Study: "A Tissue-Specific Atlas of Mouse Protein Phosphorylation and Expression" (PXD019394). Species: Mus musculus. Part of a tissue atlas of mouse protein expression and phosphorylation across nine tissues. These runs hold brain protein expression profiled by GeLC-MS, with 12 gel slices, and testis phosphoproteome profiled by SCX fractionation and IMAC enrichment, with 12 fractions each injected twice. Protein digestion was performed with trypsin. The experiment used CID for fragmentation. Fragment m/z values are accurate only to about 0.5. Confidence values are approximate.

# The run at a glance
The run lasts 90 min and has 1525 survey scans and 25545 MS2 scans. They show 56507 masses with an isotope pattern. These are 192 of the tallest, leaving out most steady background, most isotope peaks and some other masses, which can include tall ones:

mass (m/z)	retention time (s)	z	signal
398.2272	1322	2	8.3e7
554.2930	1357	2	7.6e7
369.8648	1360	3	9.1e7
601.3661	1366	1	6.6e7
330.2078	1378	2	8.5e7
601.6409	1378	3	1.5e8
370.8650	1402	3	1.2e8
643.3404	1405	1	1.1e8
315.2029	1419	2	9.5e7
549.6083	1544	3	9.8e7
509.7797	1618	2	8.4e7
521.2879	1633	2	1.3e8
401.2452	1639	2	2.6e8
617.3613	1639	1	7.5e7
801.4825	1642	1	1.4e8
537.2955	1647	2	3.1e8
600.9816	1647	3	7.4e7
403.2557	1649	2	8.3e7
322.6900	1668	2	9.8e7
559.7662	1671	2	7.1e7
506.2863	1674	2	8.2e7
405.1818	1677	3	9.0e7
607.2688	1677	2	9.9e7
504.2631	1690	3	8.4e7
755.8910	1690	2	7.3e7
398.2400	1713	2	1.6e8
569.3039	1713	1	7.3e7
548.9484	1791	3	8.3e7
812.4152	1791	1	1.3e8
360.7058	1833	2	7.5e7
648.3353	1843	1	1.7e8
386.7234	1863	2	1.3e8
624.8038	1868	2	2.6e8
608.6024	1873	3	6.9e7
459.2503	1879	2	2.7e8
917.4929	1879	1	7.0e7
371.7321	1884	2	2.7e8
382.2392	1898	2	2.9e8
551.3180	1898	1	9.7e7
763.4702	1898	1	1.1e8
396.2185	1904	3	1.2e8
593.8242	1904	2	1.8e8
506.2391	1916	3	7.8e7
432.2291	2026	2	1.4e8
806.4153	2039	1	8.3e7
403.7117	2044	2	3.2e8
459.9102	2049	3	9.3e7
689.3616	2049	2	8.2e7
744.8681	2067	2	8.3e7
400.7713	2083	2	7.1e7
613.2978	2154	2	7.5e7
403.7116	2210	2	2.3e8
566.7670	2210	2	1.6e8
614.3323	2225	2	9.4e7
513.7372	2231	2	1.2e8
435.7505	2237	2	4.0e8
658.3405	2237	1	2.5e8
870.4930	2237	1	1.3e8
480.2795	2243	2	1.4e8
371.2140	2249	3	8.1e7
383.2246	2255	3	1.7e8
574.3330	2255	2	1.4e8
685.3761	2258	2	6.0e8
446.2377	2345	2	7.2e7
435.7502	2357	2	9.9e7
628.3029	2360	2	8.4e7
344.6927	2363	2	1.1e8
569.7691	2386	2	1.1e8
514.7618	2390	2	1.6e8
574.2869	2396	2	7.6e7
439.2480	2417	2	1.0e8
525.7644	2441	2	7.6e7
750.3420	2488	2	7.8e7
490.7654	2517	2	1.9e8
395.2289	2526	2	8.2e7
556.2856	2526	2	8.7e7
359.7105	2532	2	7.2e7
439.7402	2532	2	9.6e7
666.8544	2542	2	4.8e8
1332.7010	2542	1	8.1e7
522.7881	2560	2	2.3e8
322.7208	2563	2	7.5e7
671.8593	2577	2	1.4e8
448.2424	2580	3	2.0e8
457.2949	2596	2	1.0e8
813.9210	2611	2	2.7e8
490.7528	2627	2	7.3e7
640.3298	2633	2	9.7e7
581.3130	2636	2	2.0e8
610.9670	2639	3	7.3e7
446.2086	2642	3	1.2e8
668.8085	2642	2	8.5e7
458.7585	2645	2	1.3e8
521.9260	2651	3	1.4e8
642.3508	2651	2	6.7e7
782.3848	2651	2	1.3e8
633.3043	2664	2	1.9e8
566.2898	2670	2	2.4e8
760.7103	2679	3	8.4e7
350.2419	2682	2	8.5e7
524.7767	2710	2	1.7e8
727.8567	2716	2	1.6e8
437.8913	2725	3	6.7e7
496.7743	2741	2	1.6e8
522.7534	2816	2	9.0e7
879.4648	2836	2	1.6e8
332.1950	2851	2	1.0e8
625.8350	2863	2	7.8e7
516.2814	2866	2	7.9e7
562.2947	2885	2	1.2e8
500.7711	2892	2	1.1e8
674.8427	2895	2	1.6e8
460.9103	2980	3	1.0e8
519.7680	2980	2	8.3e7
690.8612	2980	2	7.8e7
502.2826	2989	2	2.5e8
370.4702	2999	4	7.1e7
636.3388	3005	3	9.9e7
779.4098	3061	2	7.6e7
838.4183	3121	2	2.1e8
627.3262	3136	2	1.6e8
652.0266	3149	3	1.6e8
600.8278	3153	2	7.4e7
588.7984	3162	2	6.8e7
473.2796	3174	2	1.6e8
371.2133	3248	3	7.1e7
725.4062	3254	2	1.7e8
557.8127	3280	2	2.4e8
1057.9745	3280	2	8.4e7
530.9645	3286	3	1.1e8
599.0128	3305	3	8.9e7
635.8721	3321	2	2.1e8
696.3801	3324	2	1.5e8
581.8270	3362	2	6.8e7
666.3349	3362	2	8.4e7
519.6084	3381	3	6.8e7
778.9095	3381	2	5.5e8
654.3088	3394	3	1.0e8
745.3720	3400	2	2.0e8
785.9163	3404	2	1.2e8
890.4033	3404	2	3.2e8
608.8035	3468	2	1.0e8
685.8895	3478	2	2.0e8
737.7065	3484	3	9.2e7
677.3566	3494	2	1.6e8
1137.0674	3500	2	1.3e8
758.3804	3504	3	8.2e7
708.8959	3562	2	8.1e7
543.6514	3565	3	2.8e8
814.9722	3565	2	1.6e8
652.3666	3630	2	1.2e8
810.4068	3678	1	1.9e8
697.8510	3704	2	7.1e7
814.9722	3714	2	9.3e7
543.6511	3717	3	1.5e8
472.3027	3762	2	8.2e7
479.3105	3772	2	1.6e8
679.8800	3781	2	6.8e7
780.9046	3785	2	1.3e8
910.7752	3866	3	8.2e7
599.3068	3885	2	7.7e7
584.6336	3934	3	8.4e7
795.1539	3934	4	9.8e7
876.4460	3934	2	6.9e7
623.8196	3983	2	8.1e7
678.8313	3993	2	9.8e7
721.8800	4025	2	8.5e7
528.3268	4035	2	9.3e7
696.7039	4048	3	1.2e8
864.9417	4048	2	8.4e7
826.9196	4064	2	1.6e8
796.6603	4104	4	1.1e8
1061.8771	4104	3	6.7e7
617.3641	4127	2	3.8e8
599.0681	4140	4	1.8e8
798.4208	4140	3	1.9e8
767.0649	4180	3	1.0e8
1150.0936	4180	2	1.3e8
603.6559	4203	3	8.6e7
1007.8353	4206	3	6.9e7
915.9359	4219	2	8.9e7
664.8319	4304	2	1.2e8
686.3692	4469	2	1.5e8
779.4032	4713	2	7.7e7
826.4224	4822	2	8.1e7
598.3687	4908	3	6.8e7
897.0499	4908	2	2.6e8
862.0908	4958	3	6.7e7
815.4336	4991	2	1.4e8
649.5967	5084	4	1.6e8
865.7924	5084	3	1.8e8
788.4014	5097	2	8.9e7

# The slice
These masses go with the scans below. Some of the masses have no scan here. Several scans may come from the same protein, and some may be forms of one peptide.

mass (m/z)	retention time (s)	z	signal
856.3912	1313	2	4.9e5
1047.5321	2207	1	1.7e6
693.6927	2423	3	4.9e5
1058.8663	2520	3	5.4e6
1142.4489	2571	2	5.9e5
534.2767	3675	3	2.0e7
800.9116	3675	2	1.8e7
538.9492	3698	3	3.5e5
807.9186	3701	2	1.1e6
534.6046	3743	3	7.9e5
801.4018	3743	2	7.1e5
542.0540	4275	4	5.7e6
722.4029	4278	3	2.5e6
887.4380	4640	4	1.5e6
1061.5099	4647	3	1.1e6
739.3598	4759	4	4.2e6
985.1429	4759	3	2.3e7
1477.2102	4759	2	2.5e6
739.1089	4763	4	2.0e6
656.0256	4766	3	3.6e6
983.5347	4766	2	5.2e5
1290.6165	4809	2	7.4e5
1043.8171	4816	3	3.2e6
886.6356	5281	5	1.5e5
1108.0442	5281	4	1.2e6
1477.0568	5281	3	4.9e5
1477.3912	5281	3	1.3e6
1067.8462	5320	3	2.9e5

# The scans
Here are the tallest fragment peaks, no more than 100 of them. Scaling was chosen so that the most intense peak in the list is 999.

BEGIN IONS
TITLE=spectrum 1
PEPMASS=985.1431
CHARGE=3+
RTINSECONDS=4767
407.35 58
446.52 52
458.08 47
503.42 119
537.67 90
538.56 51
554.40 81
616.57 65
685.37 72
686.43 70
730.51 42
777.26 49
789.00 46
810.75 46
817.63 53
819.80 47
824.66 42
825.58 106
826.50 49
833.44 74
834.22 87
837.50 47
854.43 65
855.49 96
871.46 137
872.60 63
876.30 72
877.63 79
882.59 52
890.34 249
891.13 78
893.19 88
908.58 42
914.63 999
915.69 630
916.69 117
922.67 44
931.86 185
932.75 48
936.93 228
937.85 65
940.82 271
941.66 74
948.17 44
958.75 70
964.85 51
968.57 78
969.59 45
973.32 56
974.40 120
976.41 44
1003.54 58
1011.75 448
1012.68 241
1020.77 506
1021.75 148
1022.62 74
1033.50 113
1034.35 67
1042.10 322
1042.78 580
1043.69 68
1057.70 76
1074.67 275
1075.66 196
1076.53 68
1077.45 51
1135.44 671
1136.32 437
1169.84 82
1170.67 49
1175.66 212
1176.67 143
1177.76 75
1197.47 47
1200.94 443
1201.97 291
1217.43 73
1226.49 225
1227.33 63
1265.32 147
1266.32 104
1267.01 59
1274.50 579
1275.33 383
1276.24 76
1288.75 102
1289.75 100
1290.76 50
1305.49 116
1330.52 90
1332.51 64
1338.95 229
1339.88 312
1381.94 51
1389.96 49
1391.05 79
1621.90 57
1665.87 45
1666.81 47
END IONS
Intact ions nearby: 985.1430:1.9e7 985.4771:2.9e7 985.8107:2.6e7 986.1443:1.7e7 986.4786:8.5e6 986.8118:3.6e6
Proposed sequence: NYEFMWNPHLGYILTC(+57.02)PSNLGTGLR
Estimated confidence: secure, 99%
Other contenders: nothing close
Peak identities:
- 407.35: b3+
- 446.52: y4+
- 503.42: y5+
- 554.40: b4+
- 616.57: y6+
- 685.37: b5+
- 730.51: y7+
- 817.63: y8+
- 833.44: b13++
- 854.43: b6-NH3+
- 871.46: b6+
- 872.60: b6+ isotope
- 890.34: b14++
- 893.19: y23+++
- 914.63: y9+
- 915.69: y9+ isotope
- 936.93: y17++
- 940.82: b15++
- 1011.75: b16-H2O++
- 1020.77: b16++
- 1042.10: y19++
- 1074.67: y10+
- 1075.66: y10+ isotope
- 1135.44: y20++
- 1169.84: b19++
- 1175.66: y11+
- 1176.67: y11+ isotope
- 1200.94: y21++
- 1226.49: b20++
- 1265.32: y22-H2O++
- 1274.50: y22++
- 1288.75: y12+
- 1289.75: y12+ isotope
- 1305.49: b22++
- 1338.95: y23++
- 1621.90: y15+
- 1665.87: b13+
- 1666.81: b13+ isotope

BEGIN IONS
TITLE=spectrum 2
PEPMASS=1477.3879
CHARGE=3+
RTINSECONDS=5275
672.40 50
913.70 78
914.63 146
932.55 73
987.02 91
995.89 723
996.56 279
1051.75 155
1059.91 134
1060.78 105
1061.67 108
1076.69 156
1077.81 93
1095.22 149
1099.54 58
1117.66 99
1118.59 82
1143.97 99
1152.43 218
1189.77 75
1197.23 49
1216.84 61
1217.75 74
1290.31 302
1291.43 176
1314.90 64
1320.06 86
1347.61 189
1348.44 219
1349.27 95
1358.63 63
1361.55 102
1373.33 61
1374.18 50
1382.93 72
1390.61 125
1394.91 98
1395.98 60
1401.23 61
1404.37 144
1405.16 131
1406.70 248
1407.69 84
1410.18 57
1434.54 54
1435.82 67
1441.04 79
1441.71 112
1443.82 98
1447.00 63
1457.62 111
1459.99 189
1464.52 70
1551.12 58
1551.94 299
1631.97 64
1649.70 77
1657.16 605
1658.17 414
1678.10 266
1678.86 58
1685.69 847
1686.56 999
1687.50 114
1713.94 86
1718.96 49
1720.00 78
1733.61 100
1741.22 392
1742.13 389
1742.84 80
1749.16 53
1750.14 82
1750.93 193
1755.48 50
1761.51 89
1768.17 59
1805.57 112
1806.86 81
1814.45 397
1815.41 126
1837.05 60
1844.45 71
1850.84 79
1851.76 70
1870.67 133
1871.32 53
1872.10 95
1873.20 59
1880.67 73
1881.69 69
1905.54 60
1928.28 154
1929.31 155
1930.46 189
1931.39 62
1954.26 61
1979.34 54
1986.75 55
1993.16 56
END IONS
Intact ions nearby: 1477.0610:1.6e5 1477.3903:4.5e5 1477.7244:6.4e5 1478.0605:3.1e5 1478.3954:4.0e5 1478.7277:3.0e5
Proposed sequence: VLTC(+57.02)TDLEQGPN(+0.98)FFLDFENAQPTESEKEIYNQVNVVLK
Estimated confidence: outside chance, 35%
Other contenders: VLTC(+57.02)TDLEQGPNFFLDFEN(+0.98)AQPTESEKEIYNQVNVVLK, outside chance, 25%; VLTC(+57.02)TDLEQGPNFFLDFENAQ(+0.98)PTESEKEIYNQVNVVLK, outside chance, 10%; VLTC(+57.02)TDLEQGPNFFLDFENAQPTESEKEIYNQVN(+0.98)VVLK, outside chance, 10%; anything else, outside chance, 20%
Peak identities for the leading candidate:
- 672.40: b6-H2O+
- 913.70: y8+
- 932.55: b8+
- 995.89: y17++
- 1076.69: y9+
- 1077.81: y9+ isotope
- 1095.22: y19++
- 1117.66: b10+
- 1118.59: b10+ isotope
- 1152.43: y20++
- 1189.77: y10+
- 1216.84: y21++
- 1290.31: y22++
- 1320.06: b23++ or y34+++
- 1347.61: y23++
- 1404.37: y24++
- 1406.70: y36+++
- 1447.00: y12+
- 1657.16: y28++
- 1678.10: b29++
- 1685.69: y29++
- 1750.14: y30++
- 1805.57: y31-H2O++
- 1814.45: y31++
- 1928.28: y33++

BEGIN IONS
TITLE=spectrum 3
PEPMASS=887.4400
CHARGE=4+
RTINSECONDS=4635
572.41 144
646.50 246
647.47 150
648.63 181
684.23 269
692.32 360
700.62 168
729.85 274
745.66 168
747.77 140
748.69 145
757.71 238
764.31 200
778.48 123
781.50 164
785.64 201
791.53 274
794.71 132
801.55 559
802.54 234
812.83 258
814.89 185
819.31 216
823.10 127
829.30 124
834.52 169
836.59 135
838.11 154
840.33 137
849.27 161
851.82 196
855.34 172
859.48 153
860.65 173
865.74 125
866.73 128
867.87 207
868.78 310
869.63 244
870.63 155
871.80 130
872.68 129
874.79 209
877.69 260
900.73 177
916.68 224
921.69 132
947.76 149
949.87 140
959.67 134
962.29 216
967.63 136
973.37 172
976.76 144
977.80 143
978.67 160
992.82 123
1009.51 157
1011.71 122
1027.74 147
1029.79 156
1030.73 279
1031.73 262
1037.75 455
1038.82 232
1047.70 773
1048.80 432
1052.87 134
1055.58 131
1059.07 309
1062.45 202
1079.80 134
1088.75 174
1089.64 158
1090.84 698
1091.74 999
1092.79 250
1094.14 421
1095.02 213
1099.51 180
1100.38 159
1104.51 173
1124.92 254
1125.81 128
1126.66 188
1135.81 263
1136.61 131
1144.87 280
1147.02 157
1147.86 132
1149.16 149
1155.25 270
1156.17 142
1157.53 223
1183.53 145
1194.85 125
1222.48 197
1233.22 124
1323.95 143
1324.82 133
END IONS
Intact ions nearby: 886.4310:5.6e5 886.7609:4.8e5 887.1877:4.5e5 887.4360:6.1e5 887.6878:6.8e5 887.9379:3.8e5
Proposed sequence: HLNRPTLDDSSEEEHAIEITTQEVTQLFHR picked at isotope +1
Estimated confidence: probable, 90%
Other contenders: HLN(+0.98)RPTLDDSSEEEHAIEITTQEVTQLFHR, outside chance, 10%
Peak identities for the leading candidate:
- 572.41: y4+
- 692.32: b18+++
- 801.55: y6+
- 802.54: y6+ isotope
- 916.68: b16++
- 962.29: y16++
- 1037.75: b18++
- 1062.45: b9+
- 1090.84: y18++
- 1094.14: b19++
- 1157.53: y9+

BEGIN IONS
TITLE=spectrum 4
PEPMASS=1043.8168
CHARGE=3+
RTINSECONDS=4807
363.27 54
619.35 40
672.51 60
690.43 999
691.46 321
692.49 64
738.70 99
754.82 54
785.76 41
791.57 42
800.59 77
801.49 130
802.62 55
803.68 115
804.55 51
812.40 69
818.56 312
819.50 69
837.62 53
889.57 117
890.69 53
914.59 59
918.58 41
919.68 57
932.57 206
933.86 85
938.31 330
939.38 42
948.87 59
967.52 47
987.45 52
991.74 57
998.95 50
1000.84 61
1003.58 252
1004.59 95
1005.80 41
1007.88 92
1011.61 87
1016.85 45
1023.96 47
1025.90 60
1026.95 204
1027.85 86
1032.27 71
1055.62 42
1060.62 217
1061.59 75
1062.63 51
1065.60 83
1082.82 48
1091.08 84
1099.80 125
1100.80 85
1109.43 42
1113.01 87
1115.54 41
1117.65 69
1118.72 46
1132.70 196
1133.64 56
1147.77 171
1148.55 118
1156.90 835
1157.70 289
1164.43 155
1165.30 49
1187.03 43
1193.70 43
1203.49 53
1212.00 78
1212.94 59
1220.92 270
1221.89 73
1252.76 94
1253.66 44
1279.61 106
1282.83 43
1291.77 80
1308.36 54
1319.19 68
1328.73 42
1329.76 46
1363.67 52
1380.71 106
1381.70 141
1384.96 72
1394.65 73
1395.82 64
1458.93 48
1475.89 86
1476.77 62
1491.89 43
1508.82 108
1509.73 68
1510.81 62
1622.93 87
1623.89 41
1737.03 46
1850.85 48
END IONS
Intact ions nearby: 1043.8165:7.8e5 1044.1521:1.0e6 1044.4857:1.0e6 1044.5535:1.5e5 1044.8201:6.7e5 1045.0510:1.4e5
Proposed sequence: VLTC(+57.02)TDLEQGPNFFLDFENAQPTESEK
Estimated confidence: secure, 99%
Other contenders: nothing close
Peak identities:
- 363.27: y3+
- 690.43: y6+ or b6+
- 738.70: b13++
- 800.59: y7-H2O+
- 801.49: y7-NH3+
- 802.62: y7-NH3+ isotope
- 818.56: y7+
- 819.50: y7+ isotope
- 889.57: y8+
- 890.69: y8+ isotope
- 914.59: b8-H2O+
- 932.57: b8+
- 1003.58: y9+
- 1004.59: y9+ isotope
- 1060.62: b9+
- 1061.59: b9+ isotope
- 1099.80: y19++
- 1117.65: b10+
- 1118.72: b10+ isotope
- 1132.70: y10+
- 1133.64: y10+ isotope
- 1147.77: b20-H2O++
- 1156.90: b20++
- 1164.43: y20++
- 1220.92: y21++ or b21++
- 1279.61: y11+
- 1394.65: y12+
- 1395.82: y12+ isotope
- 1475.89: b13+
- 1476.77: b13+ isotope
- 1622.93: b14+
- 1623.89: b14+ isotope
- 1850.85: b16+

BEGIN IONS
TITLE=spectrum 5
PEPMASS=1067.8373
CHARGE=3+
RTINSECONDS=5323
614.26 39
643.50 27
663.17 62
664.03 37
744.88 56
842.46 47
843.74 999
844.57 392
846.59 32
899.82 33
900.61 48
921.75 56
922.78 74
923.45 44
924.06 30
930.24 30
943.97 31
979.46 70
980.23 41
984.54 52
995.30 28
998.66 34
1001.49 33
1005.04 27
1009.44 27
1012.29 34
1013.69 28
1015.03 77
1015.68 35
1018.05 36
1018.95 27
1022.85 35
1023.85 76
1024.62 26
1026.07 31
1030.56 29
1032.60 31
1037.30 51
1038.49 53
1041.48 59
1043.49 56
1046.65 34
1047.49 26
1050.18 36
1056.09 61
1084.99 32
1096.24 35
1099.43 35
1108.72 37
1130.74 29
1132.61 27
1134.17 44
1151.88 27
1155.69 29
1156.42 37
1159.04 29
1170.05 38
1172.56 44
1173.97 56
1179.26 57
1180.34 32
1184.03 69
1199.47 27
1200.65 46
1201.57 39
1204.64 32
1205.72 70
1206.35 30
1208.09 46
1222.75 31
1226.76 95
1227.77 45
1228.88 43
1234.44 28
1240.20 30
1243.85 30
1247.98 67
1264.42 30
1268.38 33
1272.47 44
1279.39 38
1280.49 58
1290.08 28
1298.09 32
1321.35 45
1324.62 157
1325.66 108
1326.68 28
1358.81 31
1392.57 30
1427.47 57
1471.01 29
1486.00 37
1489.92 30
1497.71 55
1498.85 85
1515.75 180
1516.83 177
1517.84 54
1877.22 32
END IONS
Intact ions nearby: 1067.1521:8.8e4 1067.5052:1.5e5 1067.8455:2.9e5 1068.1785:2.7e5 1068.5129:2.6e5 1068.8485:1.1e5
Proposed sequence: SLFPVVDYAYC(+57.02)SIPTYPSGQ(+0.98)IGFMLC(+57.02)SK
Estimated confidence: favoured, 75%
Other contenders: anything else, outside chance, 25%
Peak identities:
- 643.50: b6+
- 842.46: y7+
- 843.74: y15++
- 1155.69: b10+
- 1498.85: b13-NH3+
- 1515.75: b13+
- 1516.83: b13+ isotope

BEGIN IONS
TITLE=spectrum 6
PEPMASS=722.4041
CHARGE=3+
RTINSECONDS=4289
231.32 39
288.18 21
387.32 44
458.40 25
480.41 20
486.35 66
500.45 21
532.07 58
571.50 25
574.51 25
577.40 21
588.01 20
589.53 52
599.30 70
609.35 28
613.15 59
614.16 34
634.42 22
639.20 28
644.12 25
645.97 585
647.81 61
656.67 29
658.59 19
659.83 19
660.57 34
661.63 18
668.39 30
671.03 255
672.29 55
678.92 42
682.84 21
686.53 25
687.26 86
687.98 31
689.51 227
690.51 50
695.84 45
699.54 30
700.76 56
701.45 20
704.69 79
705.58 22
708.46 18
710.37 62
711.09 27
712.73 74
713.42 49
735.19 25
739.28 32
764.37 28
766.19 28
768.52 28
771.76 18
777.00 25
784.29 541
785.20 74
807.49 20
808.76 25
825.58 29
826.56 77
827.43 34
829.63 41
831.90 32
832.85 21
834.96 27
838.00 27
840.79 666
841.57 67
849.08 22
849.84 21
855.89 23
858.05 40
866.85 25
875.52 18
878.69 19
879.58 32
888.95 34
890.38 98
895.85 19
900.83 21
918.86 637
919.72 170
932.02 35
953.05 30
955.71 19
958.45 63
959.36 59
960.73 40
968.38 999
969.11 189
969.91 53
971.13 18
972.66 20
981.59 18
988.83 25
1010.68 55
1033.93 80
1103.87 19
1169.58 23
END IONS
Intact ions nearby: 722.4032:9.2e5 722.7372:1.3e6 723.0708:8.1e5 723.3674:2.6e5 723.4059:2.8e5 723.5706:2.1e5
Proposed sequence: VMVGVIILYDHVHPVGAFAK
Estimated confidence: secure, 99%
Other contenders: nothing close
Peak identities:
- 387.32: b4+
- 486.35: b5+
- 645.97: y18+++
- 671.03: y12++
- 689.51: y7+
- 690.51: y7+ isotope
- 784.29: y14++
- 825.58: b8+
- 826.56: y8+
- 827.43: y8+ isotope
- 840.79: y15++
- 890.38: y16++
- 918.86: y17++
- 968.38: y18++

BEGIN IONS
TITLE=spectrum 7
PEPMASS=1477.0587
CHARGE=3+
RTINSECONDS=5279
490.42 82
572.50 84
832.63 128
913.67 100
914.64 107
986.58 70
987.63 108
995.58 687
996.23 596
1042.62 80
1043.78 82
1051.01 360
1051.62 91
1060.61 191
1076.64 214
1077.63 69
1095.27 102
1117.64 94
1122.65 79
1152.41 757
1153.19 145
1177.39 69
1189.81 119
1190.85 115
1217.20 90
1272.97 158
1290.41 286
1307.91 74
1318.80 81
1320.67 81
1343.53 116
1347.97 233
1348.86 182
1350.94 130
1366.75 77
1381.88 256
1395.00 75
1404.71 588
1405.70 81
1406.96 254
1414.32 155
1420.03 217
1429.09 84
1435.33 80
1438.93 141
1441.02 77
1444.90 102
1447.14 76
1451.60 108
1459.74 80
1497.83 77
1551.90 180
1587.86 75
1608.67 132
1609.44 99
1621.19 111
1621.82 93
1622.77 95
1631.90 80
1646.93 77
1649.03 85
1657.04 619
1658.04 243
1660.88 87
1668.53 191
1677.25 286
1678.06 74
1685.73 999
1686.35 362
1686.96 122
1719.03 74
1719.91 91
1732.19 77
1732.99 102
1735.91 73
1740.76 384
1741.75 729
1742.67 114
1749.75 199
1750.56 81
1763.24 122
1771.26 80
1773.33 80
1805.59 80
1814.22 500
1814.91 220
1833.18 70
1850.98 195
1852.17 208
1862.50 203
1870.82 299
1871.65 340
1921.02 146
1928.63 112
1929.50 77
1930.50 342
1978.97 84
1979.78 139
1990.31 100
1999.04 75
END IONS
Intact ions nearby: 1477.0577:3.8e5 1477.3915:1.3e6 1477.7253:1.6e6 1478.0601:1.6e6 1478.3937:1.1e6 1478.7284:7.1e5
Against scan 4, this peptide measures about 1299.73 Da heavier. Recurring here: that scan's b9+, b10+ and b16+. Shifted by that mass, divided by the ion's charge: scan 4's y20++ to 1814.22 (y31++ here).
Proposed sequence: VLTC(+57.02)TDLEQGPNFFLDFENAQPTESEKEIYNQVNVVLK
Estimated confidence: probable, 90%
Other contenders: nothing close
Peak identities:
- 572.50: y5+
- 913.67: y8+
- 995.58: y17++
- 1060.61: b9+
- 1076.64: y9+
- 1077.63: y9+ isotope
- 1095.27: y19++
- 1117.64: b10+
- 1152.41: y20++
- 1189.81: y10+
- 1290.41: y22++
- 1318.80: y11+
- 1347.97: y23++
- 1608.67: y27++
- 1621.19: b28++
- 1657.04: y28++
- 1677.25: b29++
- 1685.73: y29++
- 1735.91: b15+
- 1749.75: y30++ or b30-H2O++
- 1814.22: y31++
- 1850.98: b16+
- 1852.17: b16+ isotope
- 1870.82: y32++ or b32-H2O++

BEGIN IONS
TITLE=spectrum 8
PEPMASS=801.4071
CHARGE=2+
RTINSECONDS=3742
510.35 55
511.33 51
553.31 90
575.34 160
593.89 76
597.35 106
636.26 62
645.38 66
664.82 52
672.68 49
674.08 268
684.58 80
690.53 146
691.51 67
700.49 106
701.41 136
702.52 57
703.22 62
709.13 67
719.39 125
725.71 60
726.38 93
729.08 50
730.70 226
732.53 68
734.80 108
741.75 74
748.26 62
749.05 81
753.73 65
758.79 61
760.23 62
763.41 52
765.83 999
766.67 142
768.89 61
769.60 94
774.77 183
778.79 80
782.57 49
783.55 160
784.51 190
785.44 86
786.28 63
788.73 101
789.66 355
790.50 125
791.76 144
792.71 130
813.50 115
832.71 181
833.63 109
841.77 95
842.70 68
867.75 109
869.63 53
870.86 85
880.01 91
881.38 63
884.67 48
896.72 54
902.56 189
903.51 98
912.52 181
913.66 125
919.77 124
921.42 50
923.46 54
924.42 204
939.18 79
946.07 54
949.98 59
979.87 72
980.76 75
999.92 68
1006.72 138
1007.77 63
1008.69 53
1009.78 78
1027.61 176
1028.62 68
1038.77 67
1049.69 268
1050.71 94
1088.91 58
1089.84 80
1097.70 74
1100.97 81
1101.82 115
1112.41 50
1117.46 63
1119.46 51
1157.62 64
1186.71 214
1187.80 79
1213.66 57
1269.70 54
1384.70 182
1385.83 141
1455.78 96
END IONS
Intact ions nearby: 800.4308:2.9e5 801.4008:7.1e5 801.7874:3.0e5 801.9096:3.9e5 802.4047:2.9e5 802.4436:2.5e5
Proposed sequence: AALC(+57.02)HFIVDELN(+0.98)AK
Estimated confidence: secure, 98%
Other contenders: nothing close
Peak identities:
- 553.31: b5+
- 575.34: y5+
- 593.89: y10++
- 674.08: y11++
- 690.53: y6+
- 691.51: y6+ isotope
- 700.49: b6+
- 730.70: y12++
- 765.83: y13++
- 789.66: y7+
- 790.50: y7+ isotope
- 813.50: b7+
- 902.56: y8+
- 903.51: y8+ isotope
- 912.52: b8+
- 913.66: b8+ isotope
- 1027.61: b9+
- 1028.62: b9+ isotope
- 1049.69: y9+
- 1050.71: y9+ isotope
- 1186.71: y10+
- 1187.80: y10+ isotope
- 1269.70: b11+
- 1384.70: b12+
- 1385.83: b12+ isotope
- 1455.78: b13+

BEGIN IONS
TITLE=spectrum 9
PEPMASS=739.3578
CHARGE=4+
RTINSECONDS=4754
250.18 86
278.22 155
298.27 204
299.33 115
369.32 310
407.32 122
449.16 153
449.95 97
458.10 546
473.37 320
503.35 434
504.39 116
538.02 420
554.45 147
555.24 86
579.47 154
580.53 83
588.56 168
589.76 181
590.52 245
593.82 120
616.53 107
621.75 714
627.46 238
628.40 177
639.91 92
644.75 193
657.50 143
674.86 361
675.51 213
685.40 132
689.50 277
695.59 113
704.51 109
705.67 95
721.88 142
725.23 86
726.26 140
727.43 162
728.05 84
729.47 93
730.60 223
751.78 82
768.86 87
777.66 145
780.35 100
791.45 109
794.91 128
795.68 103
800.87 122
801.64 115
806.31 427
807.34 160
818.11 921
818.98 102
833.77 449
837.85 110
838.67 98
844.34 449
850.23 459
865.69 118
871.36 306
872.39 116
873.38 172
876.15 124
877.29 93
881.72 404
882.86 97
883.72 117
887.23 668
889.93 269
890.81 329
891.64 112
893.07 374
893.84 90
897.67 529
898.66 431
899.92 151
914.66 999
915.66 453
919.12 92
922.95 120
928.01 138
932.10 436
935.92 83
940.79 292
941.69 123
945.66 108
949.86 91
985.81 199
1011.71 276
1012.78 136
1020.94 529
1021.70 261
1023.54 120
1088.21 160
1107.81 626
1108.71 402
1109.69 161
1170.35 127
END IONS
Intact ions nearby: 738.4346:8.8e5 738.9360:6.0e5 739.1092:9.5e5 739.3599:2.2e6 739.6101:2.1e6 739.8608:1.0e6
Proposed sequence: NYEFMWNPHLGYILTC(+57.02)PSNLGTGLR picked at isotope +1
Estimated confidence: uncertain, 50%
Other contenders: NYEFMWN(+0.98)PHLGYILTC(+57.02)PSNLGTGLR, outside chance, 20%; NYEFMWNPHLGYILTC(+57.02)PSN(+0.98)LGTGLR, outside chance, 5%; anything else, outside chance, 25%
Peak identities for the leading candidate:
- 250.18: a2+
- 278.22: b2+
- 407.32: b3+
- 503.35: y5+
- 504.39: y5+ isotope
- 538.02: y10++
- 616.53: y6+
- 685.40: b5+
- 730.60: y7+
- 833.77: b13++
- 871.36: b6+
- 872.39: b6+ isotope
- 889.93: b14++
- 893.07: y23+++
- 914.66: y9+
- 915.66: y9+ isotope
- 940.79: b15++
- 1020.94: b16++

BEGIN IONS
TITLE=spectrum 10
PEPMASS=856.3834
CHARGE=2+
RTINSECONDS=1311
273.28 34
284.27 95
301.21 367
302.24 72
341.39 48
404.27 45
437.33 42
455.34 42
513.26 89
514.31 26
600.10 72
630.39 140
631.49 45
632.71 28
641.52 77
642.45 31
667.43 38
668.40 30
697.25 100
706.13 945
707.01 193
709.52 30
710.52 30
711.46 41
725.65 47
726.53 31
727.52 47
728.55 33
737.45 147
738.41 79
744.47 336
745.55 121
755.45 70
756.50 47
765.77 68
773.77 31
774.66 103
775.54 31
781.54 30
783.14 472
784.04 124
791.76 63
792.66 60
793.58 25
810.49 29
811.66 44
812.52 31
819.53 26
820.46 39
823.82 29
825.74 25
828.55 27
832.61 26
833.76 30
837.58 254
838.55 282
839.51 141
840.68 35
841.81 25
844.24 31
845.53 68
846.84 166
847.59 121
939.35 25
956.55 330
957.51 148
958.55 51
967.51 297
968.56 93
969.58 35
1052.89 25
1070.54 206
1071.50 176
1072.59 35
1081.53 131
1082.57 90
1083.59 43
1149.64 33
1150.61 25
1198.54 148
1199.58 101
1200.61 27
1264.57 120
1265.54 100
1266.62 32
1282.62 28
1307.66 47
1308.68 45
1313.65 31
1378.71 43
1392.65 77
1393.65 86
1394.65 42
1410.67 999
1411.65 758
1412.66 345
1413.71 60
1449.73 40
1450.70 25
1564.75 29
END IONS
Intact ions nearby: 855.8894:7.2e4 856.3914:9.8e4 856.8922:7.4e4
Proposed sequence: YHPDKNPDNPEAADK picked at isotope +1
Estimated confidence: probable, 85%
Other contenders: anything else, outside chance, 15%
Peak identities:
- 273.28: a2+
- 301.21: b2+
- 404.27: y4+
- 513.26: b4+
- 514.31: b4+ isotope
- 630.39: y6+
- 631.49: y6+ isotope
- 641.52: b5+
- 642.45: b5+ isotope
- 706.13: y13++
- 737.45: b6-H2O+
- 744.47: y7+
- 745.55: y7+ isotope
- 755.45: b6+
- 774.66: y14++
- 783.14: b14++
- 846.84: precursor-H2O++
- 956.55: y9+
- 957.51: y9+ isotope
- 967.51: b8+
- 968.56: b8+ isotope
- 1070.54: y10+
- 1071.50: y10+ isotope
- 1081.53: b9+
- 1082.57: b9+ isotope
- 1198.54: y11+
- 1199.58: y11+ isotope
- 1307.66: b11+
- 1308.68: b11+ isotope
- 1313.65: y12+
- 1378.71: b12+
- 1392.65: y13-H2O+
- 1393.65: y13-NH3+
- 1394.65: y13-NH3+ isotope
- 1410.67: y13+
- 1411.65: y13+ isotope
- 1449.73: b13+
- 1450.70: b13+ isotope
- 1564.75: b14+

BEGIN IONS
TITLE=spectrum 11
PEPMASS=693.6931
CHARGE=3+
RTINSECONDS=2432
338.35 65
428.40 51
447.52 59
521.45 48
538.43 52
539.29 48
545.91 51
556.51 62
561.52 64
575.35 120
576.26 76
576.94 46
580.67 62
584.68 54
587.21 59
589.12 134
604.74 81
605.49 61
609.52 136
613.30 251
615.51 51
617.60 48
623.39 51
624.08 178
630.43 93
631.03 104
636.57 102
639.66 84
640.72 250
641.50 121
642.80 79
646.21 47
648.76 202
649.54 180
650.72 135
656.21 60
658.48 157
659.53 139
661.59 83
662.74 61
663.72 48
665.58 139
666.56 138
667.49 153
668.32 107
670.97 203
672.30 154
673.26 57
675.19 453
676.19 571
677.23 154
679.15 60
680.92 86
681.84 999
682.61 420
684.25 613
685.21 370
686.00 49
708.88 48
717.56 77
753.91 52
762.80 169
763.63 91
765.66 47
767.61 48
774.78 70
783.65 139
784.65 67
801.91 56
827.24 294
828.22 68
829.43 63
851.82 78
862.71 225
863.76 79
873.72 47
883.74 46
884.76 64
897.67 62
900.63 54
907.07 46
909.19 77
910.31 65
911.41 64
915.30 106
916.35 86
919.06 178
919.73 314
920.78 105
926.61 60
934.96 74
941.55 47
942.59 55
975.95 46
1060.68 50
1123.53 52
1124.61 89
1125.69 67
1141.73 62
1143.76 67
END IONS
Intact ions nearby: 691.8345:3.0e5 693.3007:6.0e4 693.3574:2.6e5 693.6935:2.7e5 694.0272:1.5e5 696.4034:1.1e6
Proposed sequence: QLLAEQVSSHTTSSPLHSR picked at isotope +1
Estimated confidence: favoured, 65%
Other contenders: Q(+0.98)LLAEQVSSHTTSSPLHSR, outside chance, 25%; QLLAEQ(+0.98)VSSHTTSSPLHSR, outside chance, 5%
Peak identities for the leading candidate:
- 609.52: y5+
- 613.30: y17+++
- 648.76: y12++ or b12++
- 762.80: y14++
- 783.65: y7+ or b15++
- 827.24: y15++
- 862.71: y16++
- 919.06: y17++

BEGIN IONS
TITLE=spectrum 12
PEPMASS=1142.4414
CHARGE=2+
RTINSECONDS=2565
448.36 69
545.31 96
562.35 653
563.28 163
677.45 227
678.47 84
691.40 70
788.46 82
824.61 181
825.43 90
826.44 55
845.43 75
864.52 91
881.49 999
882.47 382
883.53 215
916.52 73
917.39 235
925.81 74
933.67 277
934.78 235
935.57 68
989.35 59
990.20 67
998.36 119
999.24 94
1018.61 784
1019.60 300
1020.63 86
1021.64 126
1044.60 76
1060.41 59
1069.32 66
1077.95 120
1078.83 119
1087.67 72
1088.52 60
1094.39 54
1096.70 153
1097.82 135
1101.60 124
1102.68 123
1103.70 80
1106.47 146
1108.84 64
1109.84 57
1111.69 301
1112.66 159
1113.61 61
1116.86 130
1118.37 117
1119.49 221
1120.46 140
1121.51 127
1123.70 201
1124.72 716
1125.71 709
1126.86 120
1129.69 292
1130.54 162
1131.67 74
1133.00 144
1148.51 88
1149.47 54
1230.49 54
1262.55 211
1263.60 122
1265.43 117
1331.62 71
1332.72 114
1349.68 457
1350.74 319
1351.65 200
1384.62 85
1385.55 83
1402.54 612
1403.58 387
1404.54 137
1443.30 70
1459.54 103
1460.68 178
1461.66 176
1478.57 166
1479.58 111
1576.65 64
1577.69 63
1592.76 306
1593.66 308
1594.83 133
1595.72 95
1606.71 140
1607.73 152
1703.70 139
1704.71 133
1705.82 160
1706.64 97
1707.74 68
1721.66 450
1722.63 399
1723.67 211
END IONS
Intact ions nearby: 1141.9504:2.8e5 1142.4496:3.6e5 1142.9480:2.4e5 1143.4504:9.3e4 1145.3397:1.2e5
Proposed sequence: AGC(+57.02)EC(+57.02)LNESDEHGFDNC(+57.02)LR picked at isotope +1
Estimated confidence: favoured, 75%
Other contenders: AGC(+57.02)EC(+57.02)LNESDEHGFDN(+0.98)C(+57.02)LR, outside chance, 10%; anything else, outside chance, 15%
Peak identities for the leading candidate:
- 448.36: y3+
- 545.31: y4-NH3+
- 562.35: y4+
- 563.28: y4+ isotope
- 677.45: y5+
- 678.47: y5+ isotope
- 691.40: b6+
- 788.46: b7-NH3+
- 824.61: y6+
- 825.43: y6+ isotope
- 881.49: y7+
- 882.47: y7+ isotope
- 916.52: b8-H2O+
- 917.39: b8-NH3+
- 933.67: y15++
- 1018.61: y8+
- 1019.60: y8+ isotope
- 1119.49: b10-NH3+
- 1120.46: b10-NH3+ isotope
- 1133.00: precursor-H2O++
- 1262.55: y10+
- 1263.60: y10+ isotope
- 1265.43: b11+
- 1331.62: y11-H2O+
- 1349.68: y11+
- 1350.74: y11+ isotope
- 1384.62: b12-H2O+
- 1402.54: b12+
- 1403.58: b12+ isotope
- 1459.54: b13+
- 1460.68: y12-H2O+
- 1478.57: y12+
- 1479.58: y12+ isotope
- 1592.76: y13+
- 1593.66: y13+ isotope
- 1606.71: b14+
- 1607.73: b14+ isotope
- 1703.70: b15-H2O+
- 1705.82: y14+
- 1706.64: y14+ isotope
- 1721.66: b15+
- 1722.63: b15+ isotope

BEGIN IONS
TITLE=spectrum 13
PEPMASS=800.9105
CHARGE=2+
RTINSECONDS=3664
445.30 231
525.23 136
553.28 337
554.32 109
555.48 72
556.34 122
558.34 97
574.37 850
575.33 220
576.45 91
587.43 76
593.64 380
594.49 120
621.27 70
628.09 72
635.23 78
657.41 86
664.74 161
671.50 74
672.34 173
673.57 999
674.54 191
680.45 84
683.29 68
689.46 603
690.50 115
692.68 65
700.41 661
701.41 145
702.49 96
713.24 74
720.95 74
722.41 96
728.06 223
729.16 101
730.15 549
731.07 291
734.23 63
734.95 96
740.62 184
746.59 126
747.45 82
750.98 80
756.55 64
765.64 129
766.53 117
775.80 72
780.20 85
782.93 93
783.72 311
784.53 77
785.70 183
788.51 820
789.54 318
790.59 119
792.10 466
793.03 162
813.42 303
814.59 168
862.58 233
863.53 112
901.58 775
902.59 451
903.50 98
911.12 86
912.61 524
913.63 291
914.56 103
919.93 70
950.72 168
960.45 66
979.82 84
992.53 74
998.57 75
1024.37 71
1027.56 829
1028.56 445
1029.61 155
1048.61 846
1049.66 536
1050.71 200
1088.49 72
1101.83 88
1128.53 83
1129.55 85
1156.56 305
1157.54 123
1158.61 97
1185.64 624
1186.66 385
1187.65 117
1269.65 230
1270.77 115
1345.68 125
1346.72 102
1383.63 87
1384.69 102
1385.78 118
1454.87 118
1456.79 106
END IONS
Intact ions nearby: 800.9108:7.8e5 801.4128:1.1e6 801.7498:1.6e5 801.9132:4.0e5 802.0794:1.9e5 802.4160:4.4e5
Against scan 8, this peptide measures about 0.99 Da lighter. Shared peaks include that scan's b5+, b6+, b7+, b8+, b9+, b11+, y10++ and y13++.
Proposed sequence: AALC(+57.02)HFIVDELNAK
Estimated confidence: secure, 99%
Other contenders: nothing close
Peak identities:
- 445.30: y4+
- 525.23: a5+ or y9++
- 553.28: b5+
- 554.32: b5+ isotope
- 556.34: y5-H2O+
- 574.37: y5+
- 575.33: y5+ isotope
- 593.64: y10++
- 671.50: y6-H2O+
- 672.34: a6+ or y6-NH3+
- 673.57: y11++
- 689.46: y6+
- 690.50: y6+ isotope
- 700.41: b6+
- 701.41: b6+ isotope
- 720.95: y12-H2O++
- 730.15: y12++
- 756.55: y13-H2O++
- 765.64: y13++
- 788.51: y7+
- 789.54: y7+ isotope
- 792.10: precursor-H2O++
- 813.42: b7+
- 814.59: b7+ isotope
- 901.58: y8+
- 902.59: y8+ isotope
- 912.61: b8+
- 913.63: b8+ isotope
- 1027.56: b9+
- 1028.56: b9+ isotope
- 1048.61: y9+
- 1049.66: y9+ isotope
- 1156.56: b10+
- 1157.54: b10+ isotope
- 1185.64: y10+
- 1186.66: y10+ isotope
- 1269.65: b11+
- 1270.77: b11+ isotope
- 1345.68: y11+
- 1346.72: y11+ isotope
- 1383.63: b12+
- 1454.87: b13+

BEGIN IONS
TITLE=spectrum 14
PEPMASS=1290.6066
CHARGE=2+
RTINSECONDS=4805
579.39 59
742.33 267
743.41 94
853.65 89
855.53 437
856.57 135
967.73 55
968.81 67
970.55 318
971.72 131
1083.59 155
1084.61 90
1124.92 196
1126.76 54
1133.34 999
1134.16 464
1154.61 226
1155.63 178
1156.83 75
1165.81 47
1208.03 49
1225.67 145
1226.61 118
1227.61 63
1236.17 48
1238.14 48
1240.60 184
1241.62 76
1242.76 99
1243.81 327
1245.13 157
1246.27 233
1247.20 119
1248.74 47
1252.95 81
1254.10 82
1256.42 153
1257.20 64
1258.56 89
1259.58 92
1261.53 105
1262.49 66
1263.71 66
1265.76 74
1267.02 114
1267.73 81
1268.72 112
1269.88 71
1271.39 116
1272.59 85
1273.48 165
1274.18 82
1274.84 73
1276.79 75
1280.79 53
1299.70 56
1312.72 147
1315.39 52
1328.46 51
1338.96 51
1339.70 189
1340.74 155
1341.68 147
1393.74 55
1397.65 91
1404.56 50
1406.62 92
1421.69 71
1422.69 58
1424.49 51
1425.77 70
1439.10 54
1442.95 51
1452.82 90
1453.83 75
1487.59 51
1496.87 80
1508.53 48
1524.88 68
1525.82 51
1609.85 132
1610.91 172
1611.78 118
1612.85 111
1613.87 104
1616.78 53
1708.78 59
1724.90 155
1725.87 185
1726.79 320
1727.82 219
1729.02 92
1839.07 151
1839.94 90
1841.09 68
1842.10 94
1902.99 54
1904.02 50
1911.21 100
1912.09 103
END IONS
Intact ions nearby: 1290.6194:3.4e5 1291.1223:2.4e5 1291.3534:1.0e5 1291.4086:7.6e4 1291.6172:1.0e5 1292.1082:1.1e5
Proposed sequence: KADPQEAINC(+57.02)LN(+0.98)AAIDIYTDMGR
Estimated confidence: uncertain, 40%
Other contenders: KADPQEAIN(+0.98)C(+57.02)LNAAIDIYTDMGR, outside chance, 35%; KADPQ(+0.98)EAINC(+57.02)LNAAIDIYTDMGR, outside chance, 10%; anything else, outside chance, 15%
Peak identities for the leading candidate:
- 579.39: y5+
- 742.33: y6+
- 743.41: y6+ isotope
- 853.65: b8+
- 855.53: y7+
- 856.57: y7+ isotope
- 967.73: b9+
- 970.55: y8+
- 971.72: y8+ isotope
- 1083.59: y9+
- 1084.61: y9+ isotope
- 1133.34: y20++
- 1154.61: y10+
- 1155.63: y10+ isotope
- 1225.67: y11+
- 1226.61: y11+ isotope
- 1240.60: b11+
- 1241.62: b11+ isotope
- 1610.91: b15+
- 1611.78: b15+ isotope
- 1708.78: b16-NH3+
- 1725.87: b16+
- 1839.07: b17+
- 1839.94: b17+ isotope

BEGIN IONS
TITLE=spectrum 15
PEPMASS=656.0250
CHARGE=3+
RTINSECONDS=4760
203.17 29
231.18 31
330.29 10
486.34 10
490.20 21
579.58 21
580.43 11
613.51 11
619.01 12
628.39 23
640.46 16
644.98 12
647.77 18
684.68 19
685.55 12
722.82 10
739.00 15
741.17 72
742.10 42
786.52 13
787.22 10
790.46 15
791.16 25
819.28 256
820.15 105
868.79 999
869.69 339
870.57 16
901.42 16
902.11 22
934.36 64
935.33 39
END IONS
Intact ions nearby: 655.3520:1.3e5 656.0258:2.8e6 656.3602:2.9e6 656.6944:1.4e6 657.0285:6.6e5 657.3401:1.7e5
Relative to scan 6, the neutral mass is about 199.14 Da lighter. Shifted by that mass, divided by the ion's charge: scan 6's y7+ to 490.20 (y5+ here), y15++ to 741.17 (y13++ here), y17++ to 819.28 (y15++ here), y18++ to 868.79 (y16++ here), y18+++ to 579.58 (y16+++ here).
Proposed sequence: VMVGVIILYDHVHPVGAF
Estimated confidence: secure, 99%
Other contenders: nothing close
Peak identities:
- 203.17: a2+
- 231.18: b2+
- 490.20: y5+
- 579.58: y16+++
- 741.17: y13++
- 819.28: y15++
- 868.79: y16++
- 934.36: y17++

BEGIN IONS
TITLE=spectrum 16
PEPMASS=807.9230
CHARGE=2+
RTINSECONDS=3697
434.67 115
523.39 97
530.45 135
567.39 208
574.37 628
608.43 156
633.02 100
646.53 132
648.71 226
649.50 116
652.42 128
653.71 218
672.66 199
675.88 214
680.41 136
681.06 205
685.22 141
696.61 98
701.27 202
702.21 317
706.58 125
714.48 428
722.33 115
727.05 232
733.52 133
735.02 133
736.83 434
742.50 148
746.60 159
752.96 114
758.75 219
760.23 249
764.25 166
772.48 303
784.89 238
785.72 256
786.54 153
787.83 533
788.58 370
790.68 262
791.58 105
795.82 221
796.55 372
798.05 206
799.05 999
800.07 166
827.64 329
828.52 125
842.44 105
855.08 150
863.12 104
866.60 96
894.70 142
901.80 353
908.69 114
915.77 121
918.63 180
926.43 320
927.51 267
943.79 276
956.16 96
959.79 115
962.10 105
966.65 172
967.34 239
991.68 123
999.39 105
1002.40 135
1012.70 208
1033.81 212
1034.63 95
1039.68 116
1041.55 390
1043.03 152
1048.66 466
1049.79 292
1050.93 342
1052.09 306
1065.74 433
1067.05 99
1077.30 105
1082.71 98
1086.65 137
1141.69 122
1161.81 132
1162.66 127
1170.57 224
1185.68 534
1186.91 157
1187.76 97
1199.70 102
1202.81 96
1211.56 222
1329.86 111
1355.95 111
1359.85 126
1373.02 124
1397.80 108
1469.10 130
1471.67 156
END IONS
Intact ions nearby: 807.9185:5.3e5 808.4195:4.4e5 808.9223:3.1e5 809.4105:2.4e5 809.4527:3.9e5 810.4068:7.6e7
Against scan 13, this peptide measures about 14.03 Da heavier. The peaks in common include scan 13's y5+, y8+, y9+ and y10+. Moved by the same mass: scan 13's b5+ to 567.39, b6+ to 714.48, b7+ to 827.64, b8+ to 926.43, b9+ to 1041.55.
Proposed sequence: AALC(+71.04)HFIVDELNAK
Estimated confidence: probable, 90%
Other contenders: nothing close
Peak identities:
- 567.39: b5+
- 574.37: y5+
- 714.48: b6+
- 736.83: y12++
- 772.48: y13++
- 799.05: precursor-H2O++
- 827.64: b7+
- 828.52: b7+ isotope
- 901.80: y8+
- 926.43: b8+
- 1041.55: b9+
- 1048.66: y9+
- 1049.79: y9+ isotope
- 1170.57: b10+
- 1185.68: y10+
- 1359.85: y11+
- 1397.80: b12+

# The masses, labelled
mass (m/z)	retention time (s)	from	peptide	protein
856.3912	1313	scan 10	YHPDKNPDNPEAADK picked at isotope +1	Dnajc5
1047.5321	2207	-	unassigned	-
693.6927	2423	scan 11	QLLAEQVSSHTTSSPLHSR picked at isotope +1 (uncertain)	Stx16
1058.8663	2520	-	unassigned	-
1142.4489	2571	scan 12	AGC(+57.02)EC(+57.02)LNESDEHGFDNC(+57.02)LR picked at isotope +1 (uncertain)	Txnl1
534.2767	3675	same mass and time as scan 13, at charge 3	AALC(+57.02)HFIVDELNAK	Napb
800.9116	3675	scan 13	AALC(+57.02)HFIVDELNAK	Napb
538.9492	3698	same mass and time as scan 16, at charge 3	AALC(+71.04)HFIVDELNAK	Napb
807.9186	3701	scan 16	AALC(+71.04)HFIVDELNAK	Napb
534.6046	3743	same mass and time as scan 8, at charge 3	AALC(+57.02)HFIVDELN(+0.98)AK	Napb
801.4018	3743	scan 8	AALC(+57.02)HFIVDELN(+0.98)AK	Napb
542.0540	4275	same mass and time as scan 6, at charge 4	VMVGVIILYDHVHPVGAFAK	Cyrib
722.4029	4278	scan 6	VMVGVIILYDHVHPVGAFAK	Cyrib
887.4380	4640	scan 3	HLNRPTLDDSSEEEHAIEITTQEVTQLFHR picked at isotope +1	Stx16
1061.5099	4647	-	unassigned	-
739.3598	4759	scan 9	NYEFMWNPHLGYILTC(+57.02)PSNLGTGLR picked at isotope +1 (uncertain)	Ckb, if the peptide is right
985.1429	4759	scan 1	NYEFMWNPHLGYILTC(+57.02)PSNLGTGLR	Ckb
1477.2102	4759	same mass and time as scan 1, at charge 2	NYEFMWNPHLGYILTC(+57.02)PSNLGTGLR	Ckb
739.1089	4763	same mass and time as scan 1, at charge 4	NYEFMWNPHLGYILTC(+57.02)PSNLGTGLR	Ckb
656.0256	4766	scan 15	VMVGVIILYDHVHPVGAF	Cyrib (or a close relative)
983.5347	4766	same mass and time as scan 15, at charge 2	VMVGVIILYDHVHPVGAF	Cyrib (or a close relative)
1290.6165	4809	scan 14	KADPQEAINC(+57.02)LN(+0.98)AAIDIYTDMGR (site uncertain)	Napb
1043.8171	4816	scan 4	VLTC(+57.02)TDLEQGPNFFLDFENAQPTESEK	Cyrib
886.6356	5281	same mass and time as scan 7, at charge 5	VLTC(+57.02)TDLEQGPNFFLDFENAQPTESEKEIYNQVNVVLK	Cyrib
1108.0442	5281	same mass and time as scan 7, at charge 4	VLTC(+57.02)TDLEQGPNFFLDFENAQPTESEKEIYNQVNVVLK	Cyrib
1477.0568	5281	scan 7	VLTC(+57.02)TDLEQGPNFFLDFENAQPTESEKEIYNQVNVVLK	Cyrib
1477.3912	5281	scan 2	VLTC(+57.02)TDLEQGPN(+0.98)FFLDFENAQPTESEKEIYNQVNVVLK (only a guess)	Cyrib, if the peptide is right
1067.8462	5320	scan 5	SLFPVVDYAYC(+57.02)SIPTYPSGQ(+0.98)IGFMLC(+57.02)SK (uncertain)	Srm, if the peptide is right

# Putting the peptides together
- Scans 3 and 11: 2 peptides of Syntaxin-16 (Stx16, Q8BVI5). These scans cover residues 22-40 and 106-135 of its 326 residues.
- Scans 4, 6, 7 and 15: 4 peptides of CYFIP-related Rac1 interactor B (Cyrib, Q921M7). These scans cover residues 7-44 and 256-275 of its 324 residues. 1 of the peptides could also come from a close relative. Scan 2 may belong here too.
- Scans 8, 13, 14 and 16: 2 peptides of Beta-soluble NSF attachment protein (Napb, P28663). These scans cover residues 94-116 and 209-222 of its 298 residues.